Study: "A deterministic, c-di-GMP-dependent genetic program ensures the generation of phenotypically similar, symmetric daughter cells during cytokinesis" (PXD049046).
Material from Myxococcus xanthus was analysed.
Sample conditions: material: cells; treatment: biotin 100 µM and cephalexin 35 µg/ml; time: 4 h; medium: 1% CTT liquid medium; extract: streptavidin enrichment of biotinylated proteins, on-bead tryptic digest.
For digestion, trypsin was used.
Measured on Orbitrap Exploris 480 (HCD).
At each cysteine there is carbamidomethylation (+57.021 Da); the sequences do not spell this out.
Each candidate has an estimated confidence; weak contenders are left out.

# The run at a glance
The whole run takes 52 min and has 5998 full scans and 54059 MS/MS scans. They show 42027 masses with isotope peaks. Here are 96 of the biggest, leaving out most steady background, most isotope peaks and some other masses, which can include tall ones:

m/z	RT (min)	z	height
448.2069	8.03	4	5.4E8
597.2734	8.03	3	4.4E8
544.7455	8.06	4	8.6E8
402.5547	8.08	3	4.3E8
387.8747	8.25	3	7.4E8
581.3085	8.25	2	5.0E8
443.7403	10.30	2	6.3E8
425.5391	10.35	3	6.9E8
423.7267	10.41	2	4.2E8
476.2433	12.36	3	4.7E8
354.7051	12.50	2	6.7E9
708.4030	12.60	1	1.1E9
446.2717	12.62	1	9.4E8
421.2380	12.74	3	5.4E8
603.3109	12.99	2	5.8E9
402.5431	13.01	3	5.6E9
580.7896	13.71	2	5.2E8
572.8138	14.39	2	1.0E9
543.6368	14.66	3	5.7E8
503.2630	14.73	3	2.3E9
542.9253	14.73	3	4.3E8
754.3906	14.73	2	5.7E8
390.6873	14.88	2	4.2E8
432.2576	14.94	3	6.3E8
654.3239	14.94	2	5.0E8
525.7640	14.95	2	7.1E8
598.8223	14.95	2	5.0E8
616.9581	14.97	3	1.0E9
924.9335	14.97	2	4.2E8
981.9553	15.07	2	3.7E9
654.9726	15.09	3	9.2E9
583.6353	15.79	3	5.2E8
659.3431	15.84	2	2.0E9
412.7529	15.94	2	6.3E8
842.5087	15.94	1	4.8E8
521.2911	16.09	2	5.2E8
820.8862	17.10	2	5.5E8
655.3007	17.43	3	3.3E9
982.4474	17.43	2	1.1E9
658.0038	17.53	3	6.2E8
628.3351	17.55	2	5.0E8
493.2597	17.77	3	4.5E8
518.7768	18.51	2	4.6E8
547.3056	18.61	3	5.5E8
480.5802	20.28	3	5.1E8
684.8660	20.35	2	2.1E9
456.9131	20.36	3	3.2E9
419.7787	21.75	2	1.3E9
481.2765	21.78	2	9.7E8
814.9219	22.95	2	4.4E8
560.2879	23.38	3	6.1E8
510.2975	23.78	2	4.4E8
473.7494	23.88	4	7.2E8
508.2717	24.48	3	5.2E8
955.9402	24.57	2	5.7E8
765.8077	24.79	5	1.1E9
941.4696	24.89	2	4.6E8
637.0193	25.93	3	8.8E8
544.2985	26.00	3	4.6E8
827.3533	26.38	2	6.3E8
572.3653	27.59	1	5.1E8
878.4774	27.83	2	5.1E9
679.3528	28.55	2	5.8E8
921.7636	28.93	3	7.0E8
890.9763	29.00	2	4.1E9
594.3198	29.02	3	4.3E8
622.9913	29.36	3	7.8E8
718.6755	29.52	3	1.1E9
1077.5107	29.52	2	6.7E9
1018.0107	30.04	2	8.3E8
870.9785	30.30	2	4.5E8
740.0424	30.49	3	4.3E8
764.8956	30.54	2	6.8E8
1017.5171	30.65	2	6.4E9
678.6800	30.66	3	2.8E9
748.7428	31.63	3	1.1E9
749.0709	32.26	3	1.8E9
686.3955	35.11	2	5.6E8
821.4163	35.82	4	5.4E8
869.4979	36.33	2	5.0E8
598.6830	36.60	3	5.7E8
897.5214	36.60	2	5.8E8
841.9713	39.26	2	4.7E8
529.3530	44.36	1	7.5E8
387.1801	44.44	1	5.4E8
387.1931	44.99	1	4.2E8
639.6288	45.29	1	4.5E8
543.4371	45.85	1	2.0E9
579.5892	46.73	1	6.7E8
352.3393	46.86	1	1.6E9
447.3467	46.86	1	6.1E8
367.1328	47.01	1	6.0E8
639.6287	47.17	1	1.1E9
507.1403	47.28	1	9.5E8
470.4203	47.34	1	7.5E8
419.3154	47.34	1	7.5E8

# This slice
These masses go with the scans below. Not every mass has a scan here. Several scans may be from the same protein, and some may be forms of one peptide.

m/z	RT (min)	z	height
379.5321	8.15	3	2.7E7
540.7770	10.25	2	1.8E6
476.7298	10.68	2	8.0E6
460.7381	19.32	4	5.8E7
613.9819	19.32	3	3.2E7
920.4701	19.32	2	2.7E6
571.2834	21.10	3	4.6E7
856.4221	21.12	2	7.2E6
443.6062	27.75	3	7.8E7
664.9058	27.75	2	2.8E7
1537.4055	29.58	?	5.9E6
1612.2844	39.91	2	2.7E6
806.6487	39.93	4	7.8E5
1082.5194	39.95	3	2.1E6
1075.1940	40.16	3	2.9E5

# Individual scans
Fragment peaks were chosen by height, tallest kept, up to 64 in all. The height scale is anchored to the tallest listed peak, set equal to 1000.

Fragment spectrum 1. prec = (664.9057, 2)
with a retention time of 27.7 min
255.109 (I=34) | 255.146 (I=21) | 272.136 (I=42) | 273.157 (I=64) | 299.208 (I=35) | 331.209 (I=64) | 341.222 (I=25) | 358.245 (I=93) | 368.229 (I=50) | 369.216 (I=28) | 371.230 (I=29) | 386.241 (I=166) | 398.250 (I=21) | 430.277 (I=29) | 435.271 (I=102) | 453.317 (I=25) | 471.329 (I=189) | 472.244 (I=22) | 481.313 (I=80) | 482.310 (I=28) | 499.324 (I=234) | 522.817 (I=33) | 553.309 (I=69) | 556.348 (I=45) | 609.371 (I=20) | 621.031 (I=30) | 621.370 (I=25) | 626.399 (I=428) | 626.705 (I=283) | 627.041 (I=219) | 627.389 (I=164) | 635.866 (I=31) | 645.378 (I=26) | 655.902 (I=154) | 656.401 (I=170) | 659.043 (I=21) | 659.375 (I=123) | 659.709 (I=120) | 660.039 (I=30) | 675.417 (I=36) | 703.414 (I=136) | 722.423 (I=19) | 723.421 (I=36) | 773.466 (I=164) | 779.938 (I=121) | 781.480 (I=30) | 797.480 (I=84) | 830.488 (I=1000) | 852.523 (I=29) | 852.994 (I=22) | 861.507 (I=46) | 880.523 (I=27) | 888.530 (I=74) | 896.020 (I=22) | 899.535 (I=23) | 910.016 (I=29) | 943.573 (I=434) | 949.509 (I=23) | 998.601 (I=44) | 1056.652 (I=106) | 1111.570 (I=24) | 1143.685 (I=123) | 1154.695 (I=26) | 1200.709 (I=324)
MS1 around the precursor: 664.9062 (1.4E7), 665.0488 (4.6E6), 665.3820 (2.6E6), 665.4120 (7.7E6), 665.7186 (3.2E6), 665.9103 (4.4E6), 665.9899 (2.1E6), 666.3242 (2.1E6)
Fragment assignments: 331.209 [y3 +GVR]; 430.277 [y4 +V]; 626.399 [y6 +PV]; 773.466 [y7 +F]; 830.488 [y8 +G]; 943.573 [y9 +I]; 1056.652 [y10 +L]; 1143.685 [y11 +S]; 1200.709 [y12 +G]; 273.157 [b3 +KGS]; 386.241 [b4 +L]; 499.324 [b5 +I]; 556.348 [b6 +G]; 703.414 [b7 +F]; 899.535 [b9 +PV]; 998.601 [b10 +V]; 1154.695 [b12 +GV]; 609.371 [y6-NH3]; 255.146 [b3-H2O]; 368.229 [b4-H2O]; 369.216 [b4-NH3]; 481.313 [b5-H2O]; 358.245 [a4]; 471.329 [a5]; 675.417 [a7]; 655.902 [parent-H2O^2]; 371.230 [internal-GSLI]; 656.401 [parent-H2O^2 M+1]
Top candidate: KGSLIGFPVVGVR
Posterior probability: 0.99
Protein: Elongation factor G 1 (fusA1, Q1D9P5)

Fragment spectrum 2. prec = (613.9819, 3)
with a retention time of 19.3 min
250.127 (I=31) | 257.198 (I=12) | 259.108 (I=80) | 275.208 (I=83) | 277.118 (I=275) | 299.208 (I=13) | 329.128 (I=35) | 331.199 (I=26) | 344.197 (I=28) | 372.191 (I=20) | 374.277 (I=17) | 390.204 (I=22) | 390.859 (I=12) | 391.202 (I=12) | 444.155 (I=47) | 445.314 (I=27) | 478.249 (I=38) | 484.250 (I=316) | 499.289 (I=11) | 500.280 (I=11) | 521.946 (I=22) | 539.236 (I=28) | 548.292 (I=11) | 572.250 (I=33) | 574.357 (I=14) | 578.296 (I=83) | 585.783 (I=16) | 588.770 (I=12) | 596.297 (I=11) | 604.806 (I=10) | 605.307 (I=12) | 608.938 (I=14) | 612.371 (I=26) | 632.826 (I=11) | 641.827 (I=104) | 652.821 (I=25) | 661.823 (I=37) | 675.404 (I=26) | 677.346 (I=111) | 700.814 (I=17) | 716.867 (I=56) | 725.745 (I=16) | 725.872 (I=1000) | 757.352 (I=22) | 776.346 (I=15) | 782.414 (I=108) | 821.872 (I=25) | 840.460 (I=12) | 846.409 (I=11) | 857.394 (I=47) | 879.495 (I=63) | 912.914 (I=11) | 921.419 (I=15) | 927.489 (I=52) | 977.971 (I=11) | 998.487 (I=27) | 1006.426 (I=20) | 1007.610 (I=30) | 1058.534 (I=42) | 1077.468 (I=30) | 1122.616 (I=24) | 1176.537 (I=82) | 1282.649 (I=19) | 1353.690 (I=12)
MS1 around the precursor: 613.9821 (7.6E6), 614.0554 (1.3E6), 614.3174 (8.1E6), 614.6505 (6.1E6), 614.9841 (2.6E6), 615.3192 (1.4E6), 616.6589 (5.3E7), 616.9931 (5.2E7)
Fragment assignments: 275.208 [y2 +KK]; 374.277 [y3 +V]; 445.314 [y4 +A]; 574.357 [y5 +E]; 675.404 [y6 +T]; 879.495 [y8 +GF]; 1122.616 [y10 +DK]; 1282.649 [y11 +C]; 641.827 [y11^2]; 1353.690 [y12 +A]; 677.346 [y12^2]; 725.872 [y13^2 +P]; 484.250 [y13^3]; 782.414 [y14^2 +I]; 521.946 [y14^3]; 277.118 [b2 +EF]; 390.204 [b3 +I]; 257.198 [y2-H2O]; 632.826 [y11-H2O^2]; 716.867 [y13-H2O^2]; 259.108 [b2-H2O]; 372.191 [b3-H2O]; 299.208 [internal-AVK]; 329.128 [internal-PAC]; 444.155 [internal-PACD]; 572.250 [internal-PACDK]
Top candidate: EFIPACDKGFTEAVKK
Posterior probability: 0.99
Protein: Elongation factor G 1 (fusA1, Q1D9P5)

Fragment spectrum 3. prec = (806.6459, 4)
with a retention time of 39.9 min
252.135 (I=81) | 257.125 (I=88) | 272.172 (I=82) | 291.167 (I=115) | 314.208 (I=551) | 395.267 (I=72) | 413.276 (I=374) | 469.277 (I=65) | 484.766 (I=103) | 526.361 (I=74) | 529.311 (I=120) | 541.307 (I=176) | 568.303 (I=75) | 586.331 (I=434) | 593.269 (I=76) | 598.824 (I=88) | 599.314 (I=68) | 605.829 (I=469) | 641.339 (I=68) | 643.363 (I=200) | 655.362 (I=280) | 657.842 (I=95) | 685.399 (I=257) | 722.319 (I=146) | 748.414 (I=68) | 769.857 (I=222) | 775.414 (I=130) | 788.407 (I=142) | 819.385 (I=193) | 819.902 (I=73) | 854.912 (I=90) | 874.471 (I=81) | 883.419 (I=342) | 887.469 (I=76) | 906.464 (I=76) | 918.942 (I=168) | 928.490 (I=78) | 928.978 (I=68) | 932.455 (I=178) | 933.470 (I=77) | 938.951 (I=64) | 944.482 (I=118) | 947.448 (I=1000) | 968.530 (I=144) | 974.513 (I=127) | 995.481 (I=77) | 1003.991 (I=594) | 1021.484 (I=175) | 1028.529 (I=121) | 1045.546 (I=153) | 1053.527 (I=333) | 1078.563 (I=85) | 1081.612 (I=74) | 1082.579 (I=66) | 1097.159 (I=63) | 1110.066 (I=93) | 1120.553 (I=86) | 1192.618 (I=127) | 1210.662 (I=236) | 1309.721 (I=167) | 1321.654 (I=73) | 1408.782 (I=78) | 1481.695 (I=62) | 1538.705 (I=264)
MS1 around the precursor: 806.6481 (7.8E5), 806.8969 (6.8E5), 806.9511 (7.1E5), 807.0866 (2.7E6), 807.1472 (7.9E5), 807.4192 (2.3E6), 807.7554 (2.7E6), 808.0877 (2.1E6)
Fragment assignments: 272.172 [y2 +PR]; 529.311 [y5 +GSI]; 586.331 [y6 +G]; 685.399 [y7 +V]; 1028.529 [y10 +DDI]; 722.319 [b6]; 932.455 [b8 +PL]
Top candidate: VCGYIEPLPSDAVQQYEFVDDIVGGSIPR
Posterior probability: 0.90
Protein: Elongation factor G 1 (fusA1, Q1D9P5)
Probable co-eluting peptide: SIIVLGAGAVGCEFASVFNHVGSK, charge 3, m/z 807.08; its peaks: 291.167 [y3]; 314.208 [b3]; 413.276 [b4]; 526.361 [b5]; 641.339 [y6]; 788.407 [y7]; 887.469 [y8]; 1045.546 [y10]; 1192.618 [y11]; 1321.654 [y12]; 1481.695 [y13]; 1538.705 [y14]

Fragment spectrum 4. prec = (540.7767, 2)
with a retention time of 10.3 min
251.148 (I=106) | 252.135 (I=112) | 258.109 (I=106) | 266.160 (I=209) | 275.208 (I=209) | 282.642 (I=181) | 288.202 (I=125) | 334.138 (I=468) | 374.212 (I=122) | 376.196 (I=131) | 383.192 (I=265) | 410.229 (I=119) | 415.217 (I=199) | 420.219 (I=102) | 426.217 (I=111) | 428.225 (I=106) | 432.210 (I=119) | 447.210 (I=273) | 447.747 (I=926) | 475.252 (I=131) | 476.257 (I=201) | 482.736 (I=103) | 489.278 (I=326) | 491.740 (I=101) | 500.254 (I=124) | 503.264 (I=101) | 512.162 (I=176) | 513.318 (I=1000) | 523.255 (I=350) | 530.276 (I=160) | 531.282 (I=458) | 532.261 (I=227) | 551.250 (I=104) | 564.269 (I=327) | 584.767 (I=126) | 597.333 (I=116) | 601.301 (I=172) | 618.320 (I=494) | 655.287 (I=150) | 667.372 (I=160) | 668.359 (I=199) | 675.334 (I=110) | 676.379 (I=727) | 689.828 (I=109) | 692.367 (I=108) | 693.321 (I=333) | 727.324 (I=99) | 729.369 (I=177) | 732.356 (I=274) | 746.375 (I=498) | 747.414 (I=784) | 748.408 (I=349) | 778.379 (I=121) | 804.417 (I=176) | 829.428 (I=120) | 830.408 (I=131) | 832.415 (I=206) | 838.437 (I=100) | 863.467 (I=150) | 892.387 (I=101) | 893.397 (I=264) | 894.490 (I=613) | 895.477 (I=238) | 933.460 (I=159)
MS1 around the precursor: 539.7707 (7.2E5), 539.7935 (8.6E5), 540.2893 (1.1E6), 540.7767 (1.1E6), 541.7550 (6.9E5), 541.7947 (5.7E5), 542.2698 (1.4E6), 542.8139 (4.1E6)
Fragment assignments: 275.208 [y2 +KK]; 513.318 [y4 +TH]; 676.379 [y5 +Y]; 747.414 [y6 +A]; 374.212 [y6^2]; 894.490 [y7 +F]; 447.747 [y7^2]; 334.138 [b3 +GEF]; 503.264 [y8-H2O^2]; 532.261 [parent-NH3^2]; 530.276 [internal-YTHK]
Top candidate: GEFAYTHKK
Posterior probability: 0.99
Protein: Elongation factor G 1 (fusA1, Q1D9P5)

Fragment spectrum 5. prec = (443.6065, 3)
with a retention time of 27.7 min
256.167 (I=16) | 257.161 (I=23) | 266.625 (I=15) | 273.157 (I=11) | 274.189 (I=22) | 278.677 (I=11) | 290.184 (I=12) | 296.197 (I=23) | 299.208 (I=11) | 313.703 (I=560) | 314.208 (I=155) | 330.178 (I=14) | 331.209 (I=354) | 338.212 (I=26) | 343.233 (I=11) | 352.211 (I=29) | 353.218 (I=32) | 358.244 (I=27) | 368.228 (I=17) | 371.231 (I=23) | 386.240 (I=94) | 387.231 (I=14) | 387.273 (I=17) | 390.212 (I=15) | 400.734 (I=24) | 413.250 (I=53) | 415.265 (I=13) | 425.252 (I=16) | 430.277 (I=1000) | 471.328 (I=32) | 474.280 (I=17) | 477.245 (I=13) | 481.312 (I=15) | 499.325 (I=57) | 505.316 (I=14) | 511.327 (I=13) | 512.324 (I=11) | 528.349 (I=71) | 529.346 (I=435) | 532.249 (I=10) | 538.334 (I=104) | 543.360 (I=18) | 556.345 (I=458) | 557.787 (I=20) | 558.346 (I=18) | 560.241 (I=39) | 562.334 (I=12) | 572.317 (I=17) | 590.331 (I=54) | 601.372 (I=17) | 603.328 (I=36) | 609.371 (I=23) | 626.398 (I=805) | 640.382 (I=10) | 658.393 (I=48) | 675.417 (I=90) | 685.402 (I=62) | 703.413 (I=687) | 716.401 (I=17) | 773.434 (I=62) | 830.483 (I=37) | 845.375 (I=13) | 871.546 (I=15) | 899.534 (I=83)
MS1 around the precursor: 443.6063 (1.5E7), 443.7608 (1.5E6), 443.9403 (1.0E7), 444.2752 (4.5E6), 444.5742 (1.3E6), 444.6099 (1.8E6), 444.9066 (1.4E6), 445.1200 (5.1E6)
The same neutral mass as scan 1, at another charge and at about the same time. Recurring here: scan 1's b5, b6, b7, b9, y3, y4, y6 and y8.
Fragment assignments: 274.189 [y2 +VR]; 331.209 [y3 +G]; 430.277 [y4 +V]; 529.346 [y5 +V]; 626.398 [y6 +P]; 313.703 [y6^2]; 830.483 [y8 +GF]; 273.157 [b3 +KGS]; 386.240 [b4 +L]; 499.325 [b5 +I]; 556.345 [b6 +G]; 278.677 [b6^2]; 703.413 [b7 +F]; 352.211 [b7^2]; 400.734 [b8^2 +P]; 899.534 [b9 +V]; 257.161 [y2-NH3]; 413.250 [y4-NH3]; 512.324 [y5-NH3]; 609.371 [y6-NH3]; 368.228 [b4-H2O]; 481.312 [b5-H2O]; 538.334 [b6-H2O]; 685.402 [b7-H2O]; 358.244 [a4]; 471.328 [a5]; 528.349 [a6]; 675.417 [a7]; 256.167 [internal-VVG]; 296.197 [internal-PVV]; 314.208 [internal-SLI]; 353.218 [internal-PVVG]; 371.231 [internal-GSLI]
Top candidate: KGSLIGFPVVGVR
Posterior probability: 0.99
Protein: Elongation factor G 1 (fusA1, Q1D9P5)

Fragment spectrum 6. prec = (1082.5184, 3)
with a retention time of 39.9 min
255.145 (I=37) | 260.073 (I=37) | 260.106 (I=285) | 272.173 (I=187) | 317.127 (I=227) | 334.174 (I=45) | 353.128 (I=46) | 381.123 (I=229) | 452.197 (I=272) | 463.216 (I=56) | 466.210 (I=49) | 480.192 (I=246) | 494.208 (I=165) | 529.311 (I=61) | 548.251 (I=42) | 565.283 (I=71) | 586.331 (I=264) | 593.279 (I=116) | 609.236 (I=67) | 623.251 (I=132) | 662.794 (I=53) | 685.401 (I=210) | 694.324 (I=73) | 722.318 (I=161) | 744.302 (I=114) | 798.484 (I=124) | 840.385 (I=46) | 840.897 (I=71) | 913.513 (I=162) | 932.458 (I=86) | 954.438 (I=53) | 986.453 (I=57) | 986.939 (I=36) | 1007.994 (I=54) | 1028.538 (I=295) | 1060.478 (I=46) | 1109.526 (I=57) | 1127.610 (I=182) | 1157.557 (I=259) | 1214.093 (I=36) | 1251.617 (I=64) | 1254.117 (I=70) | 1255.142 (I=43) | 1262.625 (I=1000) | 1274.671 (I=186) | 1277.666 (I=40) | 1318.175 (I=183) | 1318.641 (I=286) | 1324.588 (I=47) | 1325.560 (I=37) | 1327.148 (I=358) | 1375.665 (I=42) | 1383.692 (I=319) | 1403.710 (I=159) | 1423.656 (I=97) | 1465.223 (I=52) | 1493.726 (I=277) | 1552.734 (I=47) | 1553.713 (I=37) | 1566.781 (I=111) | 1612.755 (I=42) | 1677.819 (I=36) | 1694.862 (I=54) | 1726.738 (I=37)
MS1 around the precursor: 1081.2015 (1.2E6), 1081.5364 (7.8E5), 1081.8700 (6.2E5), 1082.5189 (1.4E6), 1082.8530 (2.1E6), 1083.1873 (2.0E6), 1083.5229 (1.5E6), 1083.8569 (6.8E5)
Relative to scan 3, the neutral mass is about 21.98 Da heavier. Recurring here: that scan's b6, b8, y2, y5, y6, y7 and y10.
Fragment assignments: 272.173 [y2 +PR]; 529.311 [y5 +GSI]; 586.331 [y6 +G]; 685.401 [y7 +V]; 798.484 [y8 +I]; 913.513 [y9 +D]; 1028.538 [y10 +D]; 1127.610 [y11 +V]; 1274.671 [y12 +F]; 1403.710 [y13 +E]; 1566.781 [y14 +Y]; 1157.557 [y21^2]; 1214.093 [y22^2 +L]; 1262.625 [y23^2 +P]; 1327.148 [y24^2 +E]; 1383.692 [y25^2 +I]; 1465.223 [y26^2 +Y]; 1493.726 [y27^2 +G]; 260.106 [b2 +VC]; 317.127 [b3 +G]; 480.192 [b4 +Y]; 593.279 [b5 +I]; 722.318 [b6 +E]; 932.458 [b8 +PL]; 1324.588 [b12]; 1423.656 [b13 +V]; 255.145 [y2-NH3]; 1677.819 [y15-NH3]; 1254.117 [y23-NH3^2]; 1318.641 [y24-NH3^2]; 452.197 [a4]; 565.283 [a5]; 694.324 [a6]; 381.123 [internal-CGY]; 463.216 [internal-GYIE]; 494.208 [internal-CGYI]
Top candidate: VCGYIEPLPSDAVQQYEFVDDIVGGSIPR with a sodium ion in place of a proton (+21.982 Da); the site is not settled
Posterior probability: 0.90
Protein: Elongation factor G 1 (fusA1, Q1D9P5)

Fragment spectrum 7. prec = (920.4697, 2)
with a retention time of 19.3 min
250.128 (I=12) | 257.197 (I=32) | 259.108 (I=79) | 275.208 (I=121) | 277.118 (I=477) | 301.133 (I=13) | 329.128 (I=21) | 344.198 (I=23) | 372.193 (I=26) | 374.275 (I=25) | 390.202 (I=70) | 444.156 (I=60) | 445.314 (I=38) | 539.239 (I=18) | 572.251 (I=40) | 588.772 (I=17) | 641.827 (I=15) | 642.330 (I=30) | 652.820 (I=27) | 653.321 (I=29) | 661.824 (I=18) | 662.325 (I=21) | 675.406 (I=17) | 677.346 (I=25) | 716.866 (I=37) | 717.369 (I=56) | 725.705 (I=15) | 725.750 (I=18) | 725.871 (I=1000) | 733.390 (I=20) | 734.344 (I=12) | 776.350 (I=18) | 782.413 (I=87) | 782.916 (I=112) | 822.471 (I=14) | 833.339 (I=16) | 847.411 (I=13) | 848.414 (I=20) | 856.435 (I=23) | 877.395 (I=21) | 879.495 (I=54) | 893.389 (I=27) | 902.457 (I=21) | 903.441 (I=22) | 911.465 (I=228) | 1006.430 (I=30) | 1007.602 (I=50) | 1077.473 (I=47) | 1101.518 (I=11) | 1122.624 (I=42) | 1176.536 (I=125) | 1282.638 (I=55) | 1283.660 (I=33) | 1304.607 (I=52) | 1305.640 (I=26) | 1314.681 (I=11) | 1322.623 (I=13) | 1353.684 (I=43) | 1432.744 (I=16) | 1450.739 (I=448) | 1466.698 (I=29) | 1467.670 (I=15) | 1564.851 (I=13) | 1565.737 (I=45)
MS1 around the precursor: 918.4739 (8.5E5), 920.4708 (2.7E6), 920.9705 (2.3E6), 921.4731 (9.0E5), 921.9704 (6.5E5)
The same neutral mass as scan 2, at another charge and at about the same time. Shared peaks include that scan's y8, y10, y11, y11^2, y12, y12^2, y13^2 and y14^2.
Fragment assignments: 275.208 [y2 +KK]; 374.275 [y3 +V]; 445.314 [y4 +A]; 675.406 [y6 +TE]; 822.471 [y7 +F]; 879.495 [y8 +G]; 1122.624 [y10 +DK]; 1282.638 [y11 +C]; 641.827 [y11^2]; 1353.684 [y12 +A]; 677.346 [y12^2]; 1450.739 [y13 +P]; 725.871 [y13^2]; 782.413 [y14^2 +I]; 277.118 [b2 +EF]; 390.202 [b3 +I]; 1565.737 [b14]; 847.411 [b15^2 +K]; 257.197 [y2-H2O]; 716.866 [y13-H2O^2]; 259.108 [b2-H2O]; 372.193 [b3-H2O]; 911.465 [parent-H2O^2]; 329.128 [internal-PAC]; 444.156 [internal-PACD]; 572.251 [internal-PACDK]; 717.369 [y13-H2O^2 M+1]; 782.916 [y14^2 M+1]
Top candidate: EFIPACDKGFTEAVKK
Posterior probability: 0.99
Protein: Elongation factor G 1 (fusA1, Q1D9P5)

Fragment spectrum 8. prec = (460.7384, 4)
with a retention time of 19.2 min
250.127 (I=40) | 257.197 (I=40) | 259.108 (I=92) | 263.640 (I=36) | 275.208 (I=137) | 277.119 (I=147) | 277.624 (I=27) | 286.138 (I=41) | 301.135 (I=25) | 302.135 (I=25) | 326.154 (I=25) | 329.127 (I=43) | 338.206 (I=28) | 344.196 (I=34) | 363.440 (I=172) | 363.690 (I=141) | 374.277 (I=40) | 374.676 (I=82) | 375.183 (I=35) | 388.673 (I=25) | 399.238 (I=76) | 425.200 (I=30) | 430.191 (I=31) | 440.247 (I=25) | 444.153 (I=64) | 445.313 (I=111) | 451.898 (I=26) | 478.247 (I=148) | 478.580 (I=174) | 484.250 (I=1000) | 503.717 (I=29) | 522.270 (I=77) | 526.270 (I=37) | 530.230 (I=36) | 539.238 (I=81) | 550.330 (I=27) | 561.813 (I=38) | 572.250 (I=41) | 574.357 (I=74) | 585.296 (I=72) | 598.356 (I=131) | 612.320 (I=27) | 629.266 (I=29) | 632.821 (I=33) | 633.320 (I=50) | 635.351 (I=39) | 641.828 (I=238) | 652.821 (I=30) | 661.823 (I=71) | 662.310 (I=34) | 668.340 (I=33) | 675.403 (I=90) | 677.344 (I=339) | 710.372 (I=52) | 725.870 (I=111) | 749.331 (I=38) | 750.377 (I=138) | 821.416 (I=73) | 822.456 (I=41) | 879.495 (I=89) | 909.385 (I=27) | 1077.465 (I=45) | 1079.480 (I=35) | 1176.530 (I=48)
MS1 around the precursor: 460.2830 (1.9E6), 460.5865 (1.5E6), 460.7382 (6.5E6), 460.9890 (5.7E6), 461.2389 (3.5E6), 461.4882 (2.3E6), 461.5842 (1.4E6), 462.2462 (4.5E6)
The same neutral mass as scan 7, at another charge and at about the same time. Recurring here: scan 7's y2, y3, y4, y6, y8, y11^2, y12^2 and y13^2.
Fragment assignments: 275.208 [y2 +KK]; 374.277 [y3 +V]; 445.313 [y4 +A]; 574.357 [y5 +E]; 675.403 [y6 +T]; 338.206 [y6^2]; 879.495 [y8 +GF]; 440.247 [y8^2]; 561.813 [y10^2 +DK]; 641.828 [y11^2 +C]; 677.344 [y12^2 +A]; 451.898 [y12^3]; 725.870 [y13^2 +P]; 484.250 [y13^3]; 363.440 [y13^4]; 277.119 [b2 +EF]; 257.197 [y2-H2O]; 632.821 [y11-H2O^2]; 633.320 [y11-NH3^2]; 668.340 [y12-H2O^2]; 259.108 [b2-H2O]; 302.135 [internal-TEA]; 329.127 [internal-PAC]; 444.153 [internal-PACD]; 572.250 [internal-PACDK]; 363.690 [y13^4 M+1]
Top candidate: EFIPACDKGFTEAVKK
Posterior probability: 0.99
Protein: Elongation factor G 1 (fusA1, Q1D9P5)

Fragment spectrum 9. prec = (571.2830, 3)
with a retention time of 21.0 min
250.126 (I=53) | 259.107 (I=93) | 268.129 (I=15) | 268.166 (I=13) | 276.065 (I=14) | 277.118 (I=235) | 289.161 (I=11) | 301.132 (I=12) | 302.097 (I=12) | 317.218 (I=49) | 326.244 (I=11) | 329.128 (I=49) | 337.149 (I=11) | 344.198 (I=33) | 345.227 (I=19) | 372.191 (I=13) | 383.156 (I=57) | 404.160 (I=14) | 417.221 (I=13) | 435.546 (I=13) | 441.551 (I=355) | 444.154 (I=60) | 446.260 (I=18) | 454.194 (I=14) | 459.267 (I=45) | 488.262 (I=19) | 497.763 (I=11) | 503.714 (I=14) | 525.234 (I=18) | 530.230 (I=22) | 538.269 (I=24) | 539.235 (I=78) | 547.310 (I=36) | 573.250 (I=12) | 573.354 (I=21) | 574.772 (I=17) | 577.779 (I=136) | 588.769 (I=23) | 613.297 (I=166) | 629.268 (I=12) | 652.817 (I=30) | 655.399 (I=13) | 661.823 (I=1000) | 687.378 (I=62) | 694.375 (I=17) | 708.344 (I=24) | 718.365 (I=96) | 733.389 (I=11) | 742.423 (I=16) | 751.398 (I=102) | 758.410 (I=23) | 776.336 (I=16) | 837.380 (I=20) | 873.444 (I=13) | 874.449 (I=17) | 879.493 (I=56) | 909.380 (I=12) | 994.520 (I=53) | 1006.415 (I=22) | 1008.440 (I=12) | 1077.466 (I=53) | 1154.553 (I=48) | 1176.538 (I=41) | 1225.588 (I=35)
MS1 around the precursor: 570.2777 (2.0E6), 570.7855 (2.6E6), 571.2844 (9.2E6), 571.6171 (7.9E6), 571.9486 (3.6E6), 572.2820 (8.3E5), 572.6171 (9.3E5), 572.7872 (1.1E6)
Against scan 2, the neutral mass is about 128.10 Da lighter. Recurring here: scan 2's b2. Moved by the same mass: that scan's y4 to 317.218 (y3 here), y5 to 446.260 (y4 here), y6 to 547.310 (y5 here), y8 to 751.398 (y7 here), y10 to 994.520 (y9 here).
Fragment assignments: 317.218 [y3 +AVK]; 446.260 [y4 +E]; 547.310 [y5 +T]; 694.375 [y6 +F]; 751.398 [y7 +G]; 879.493 [y8 +K]; 994.520 [y9 +D]; 497.763 [y9^2]; 1154.553 [y10 +C]; 577.779 [y10^2]; 1225.588 [y11 +A]; 613.297 [y11^2]; 661.823 [y12^2 +P]; 441.551 [y12^3]; 718.365 [y13^2 +I]; 277.118 [b2 +EF]; 733.389 [y7-H2O]; 652.817 [y12-H2O^2]; 259.107 [b2-H2O]; 372.191 [b3-H2O]; 276.065 [internal-CD]; 329.128 [internal-PAC]; 404.160 [internal-CDK]; 444.154 [internal-PACD]; 629.268 [internal-PACDKG]
Top candidate: EFIPACDKGFTEAVK
Posterior probability: 0.99
Protein: Elongation factor G 1 (fusA1, Q1D9P5)

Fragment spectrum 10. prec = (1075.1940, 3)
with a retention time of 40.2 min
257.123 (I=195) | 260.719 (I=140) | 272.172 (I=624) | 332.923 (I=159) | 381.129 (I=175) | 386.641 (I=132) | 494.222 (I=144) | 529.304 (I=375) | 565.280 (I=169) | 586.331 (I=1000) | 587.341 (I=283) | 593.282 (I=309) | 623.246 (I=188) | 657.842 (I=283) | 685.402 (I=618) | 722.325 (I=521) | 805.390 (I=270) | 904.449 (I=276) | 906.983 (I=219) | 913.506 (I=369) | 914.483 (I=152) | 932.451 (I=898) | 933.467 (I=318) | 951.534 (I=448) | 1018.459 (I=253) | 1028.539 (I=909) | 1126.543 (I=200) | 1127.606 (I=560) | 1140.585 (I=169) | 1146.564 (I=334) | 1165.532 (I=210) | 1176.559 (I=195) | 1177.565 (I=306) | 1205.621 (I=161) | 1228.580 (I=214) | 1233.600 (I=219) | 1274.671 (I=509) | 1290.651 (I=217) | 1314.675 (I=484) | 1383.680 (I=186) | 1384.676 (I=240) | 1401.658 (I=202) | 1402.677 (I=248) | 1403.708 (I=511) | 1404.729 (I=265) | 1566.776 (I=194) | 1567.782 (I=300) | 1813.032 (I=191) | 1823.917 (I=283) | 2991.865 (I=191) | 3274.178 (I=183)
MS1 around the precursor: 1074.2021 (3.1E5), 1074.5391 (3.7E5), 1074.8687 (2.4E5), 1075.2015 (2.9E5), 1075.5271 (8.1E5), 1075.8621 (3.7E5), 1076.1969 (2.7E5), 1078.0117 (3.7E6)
The same neutral mass as scan 3, in a different charge state and at about the same time. The peaks in common include scan 3's b6, b8, y2, y5, y6, y7 and y10.
Fragment assignments: 272.172 [y2 +PR]; 529.304 [y5 +GSI]; 586.331 [y6 +G]; 685.402 [y7 +V]; 913.506 [y9 +DI]; 1028.539 [y10 +D]; 1127.606 [y11 +V]; 1274.671 [y12 +F]; 1403.708 [y13 +E]; 1566.776 [y14 +Y]; 1146.564 [y21^2]; 593.282 [b5]; 722.325 [b6 +E]; 932.451 [b8 +PL]; 1401.658 [b13]; 1383.680 [b13-H2O]; 565.280 [a5]; 257.123 [internal-QQ]; 1384.676 [b13-H2O M+1]; 1567.782 [y14 M+1]
Top candidate: VCGYIEPLPSDAVQQYEFVDDIVGGSIPR
Posterior probability: 0.99
Protein: Elongation factor G 1 (fusA1, Q1D9P5)

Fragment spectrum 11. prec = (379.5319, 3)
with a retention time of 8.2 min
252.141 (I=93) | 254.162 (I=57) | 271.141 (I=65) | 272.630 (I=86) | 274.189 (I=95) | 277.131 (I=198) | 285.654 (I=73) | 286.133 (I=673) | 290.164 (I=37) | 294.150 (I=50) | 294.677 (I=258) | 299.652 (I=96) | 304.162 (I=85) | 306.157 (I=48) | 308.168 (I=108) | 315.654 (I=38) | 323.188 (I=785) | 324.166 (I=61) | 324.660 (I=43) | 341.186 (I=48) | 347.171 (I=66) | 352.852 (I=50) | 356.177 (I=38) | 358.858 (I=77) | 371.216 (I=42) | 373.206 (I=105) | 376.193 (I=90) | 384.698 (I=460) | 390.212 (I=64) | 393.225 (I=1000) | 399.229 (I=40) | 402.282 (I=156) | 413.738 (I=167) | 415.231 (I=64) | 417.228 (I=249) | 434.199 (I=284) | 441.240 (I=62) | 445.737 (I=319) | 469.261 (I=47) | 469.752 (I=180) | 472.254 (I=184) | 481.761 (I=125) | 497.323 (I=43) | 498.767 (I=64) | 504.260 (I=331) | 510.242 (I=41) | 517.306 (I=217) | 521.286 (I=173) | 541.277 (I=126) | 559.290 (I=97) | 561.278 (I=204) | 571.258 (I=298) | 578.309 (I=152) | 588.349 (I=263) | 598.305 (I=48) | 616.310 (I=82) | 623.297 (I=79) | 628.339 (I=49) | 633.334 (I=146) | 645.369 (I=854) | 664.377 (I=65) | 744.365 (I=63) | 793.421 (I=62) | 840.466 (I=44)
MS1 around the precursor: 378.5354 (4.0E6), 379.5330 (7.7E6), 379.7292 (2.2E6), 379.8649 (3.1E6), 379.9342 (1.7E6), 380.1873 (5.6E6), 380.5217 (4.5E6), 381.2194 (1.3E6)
Fragment assignments: 393.225 [y3 +FAR]; 521.286 [y4 +Q]; 578.309 [y5 +G]; 294.150 [y9^3]; 415.231 [b4]; 472.254 [b5 +G]; 559.290 [b6 +S]; 616.310 [b7 +G]; 744.365 [b8 +Q]; 376.193 [y3-NH3]; 504.260 [y4-NH3]; 561.278 [y5-NH3]; 324.166 [y6-H2O^2]; 324.660 [y6-NH3^2]; 341.186 [b3-NH3]; 541.277 [b6-H2O]; 271.141 [b6-H2O^2]; 598.305 [b7-H2O]; 299.652 [b7-H2O^2]; 347.171 [internal-QFA]
Top candidate: KQTGGSGQFAR
Posterior probability: 0.99
Protein: Elongation factor G 1 (fusA1, Q1D9P5)

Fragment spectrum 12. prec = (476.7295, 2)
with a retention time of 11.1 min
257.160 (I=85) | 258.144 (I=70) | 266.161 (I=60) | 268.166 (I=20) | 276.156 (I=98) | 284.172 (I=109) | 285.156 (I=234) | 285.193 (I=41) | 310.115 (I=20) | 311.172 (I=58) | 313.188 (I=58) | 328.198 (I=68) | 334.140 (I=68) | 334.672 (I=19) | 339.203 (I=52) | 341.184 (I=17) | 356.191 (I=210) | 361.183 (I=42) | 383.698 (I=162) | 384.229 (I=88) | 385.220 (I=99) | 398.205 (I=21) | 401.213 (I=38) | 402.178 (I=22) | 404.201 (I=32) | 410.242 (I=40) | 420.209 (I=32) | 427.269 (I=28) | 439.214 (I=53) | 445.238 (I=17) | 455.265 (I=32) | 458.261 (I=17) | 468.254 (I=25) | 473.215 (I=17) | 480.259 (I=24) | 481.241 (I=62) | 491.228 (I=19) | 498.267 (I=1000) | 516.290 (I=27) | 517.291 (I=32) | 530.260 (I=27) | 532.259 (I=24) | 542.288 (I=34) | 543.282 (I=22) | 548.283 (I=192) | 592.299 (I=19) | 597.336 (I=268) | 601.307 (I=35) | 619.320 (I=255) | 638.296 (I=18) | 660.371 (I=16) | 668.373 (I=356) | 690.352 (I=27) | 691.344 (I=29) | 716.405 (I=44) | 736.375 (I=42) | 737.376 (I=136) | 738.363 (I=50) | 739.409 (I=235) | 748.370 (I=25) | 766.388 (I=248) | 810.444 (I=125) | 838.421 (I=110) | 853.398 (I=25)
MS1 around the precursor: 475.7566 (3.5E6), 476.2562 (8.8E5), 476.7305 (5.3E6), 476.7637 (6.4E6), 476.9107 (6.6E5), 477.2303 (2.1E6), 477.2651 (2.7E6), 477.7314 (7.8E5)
Against scan 4, the neutral mass is about 128.09 Da lighter. Shared peaks include that scan's b3. Moved by the same mass, divided by the ion's charge: scan 4's y4 to 385.220 (y3 here), y5 to 548.283 (y4 here), y6 to 619.320 (y5 here), y7 to 766.388 (y6 here), y7^2 to 383.698 (y6^2 here).
Fragment assignments: 284.172 [y2 +HK]; 385.220 [y3 +T]; 548.283 [y4 +Y]; 619.320 [y5 +A]; 766.388 [y6 +F]; 383.698 [y6^2]; 334.140 [b3 +GEF]; 266.161 [y2-H2O]; 601.307 [y5-H2O]; 439.214 [y7-H2O^2]; 402.178 [internal-YTH]; 473.215 [internal-AYTH]
Top candidate: GEFAYTHK
Posterior probability: 0.99
Protein: Elongation factor G 1 (fusA1, Q1D9P5)
Probable co-eluting peptide: AAAAAVPPER, charge 2, m/z 476.76; its peaks: 285.156 [b4]; 356.191 [b5]; 401.213 [y3]; 498.267 [y4]; 597.336 [y5]; 668.373 [y6]; 739.409 [y7]; 810.444 [y8]

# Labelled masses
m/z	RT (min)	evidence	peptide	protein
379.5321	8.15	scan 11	KQTGGSGQFAR	fusA1
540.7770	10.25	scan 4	GEFAYTHKK	fusA1
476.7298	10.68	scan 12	GEFAYTHK	fusA1
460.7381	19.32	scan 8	EFIPACDKGFTEAVKK	fusA1
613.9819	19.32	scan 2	EFIPACDKGFTEAVKK	fusA1
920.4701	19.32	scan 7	EFIPACDKGFTEAVKK	fusA1
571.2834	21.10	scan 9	EFIPACDKGFTEAVK	fusA1
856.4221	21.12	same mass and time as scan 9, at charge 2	EFIPACDKGFTEAVK	fusA1
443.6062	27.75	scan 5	KGSLIGFPVVGVR	fusA1
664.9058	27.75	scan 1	KGSLIGFPVVGVR	fusA1
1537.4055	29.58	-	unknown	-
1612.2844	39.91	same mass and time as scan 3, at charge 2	VCGYIEPLPSDAVQQYEFVDDIVGGSIPR	fusA1
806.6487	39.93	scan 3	VCGYIEPLPSDAVQQYEFVDDIVGGSIPR	fusA1
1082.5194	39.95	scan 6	VCGYIEPLPSDAVQQYEFVDDIVGGSIPR with a sodium ion in place of a proton (+21.982 Da) (unlocalised)	fusA1
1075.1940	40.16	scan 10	VCGYIEPLPSDAVQQYEFVDDIVGGSIPR	fusA1

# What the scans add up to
- Scans 1, 2, 3, 4, 5, 6, 7, 8, 9, 10, 11 and 12: 7 peptides of Elongation factor G 1 (fusA1, Q1D9P5). These scans cover residues 490-565 of its 704 residues.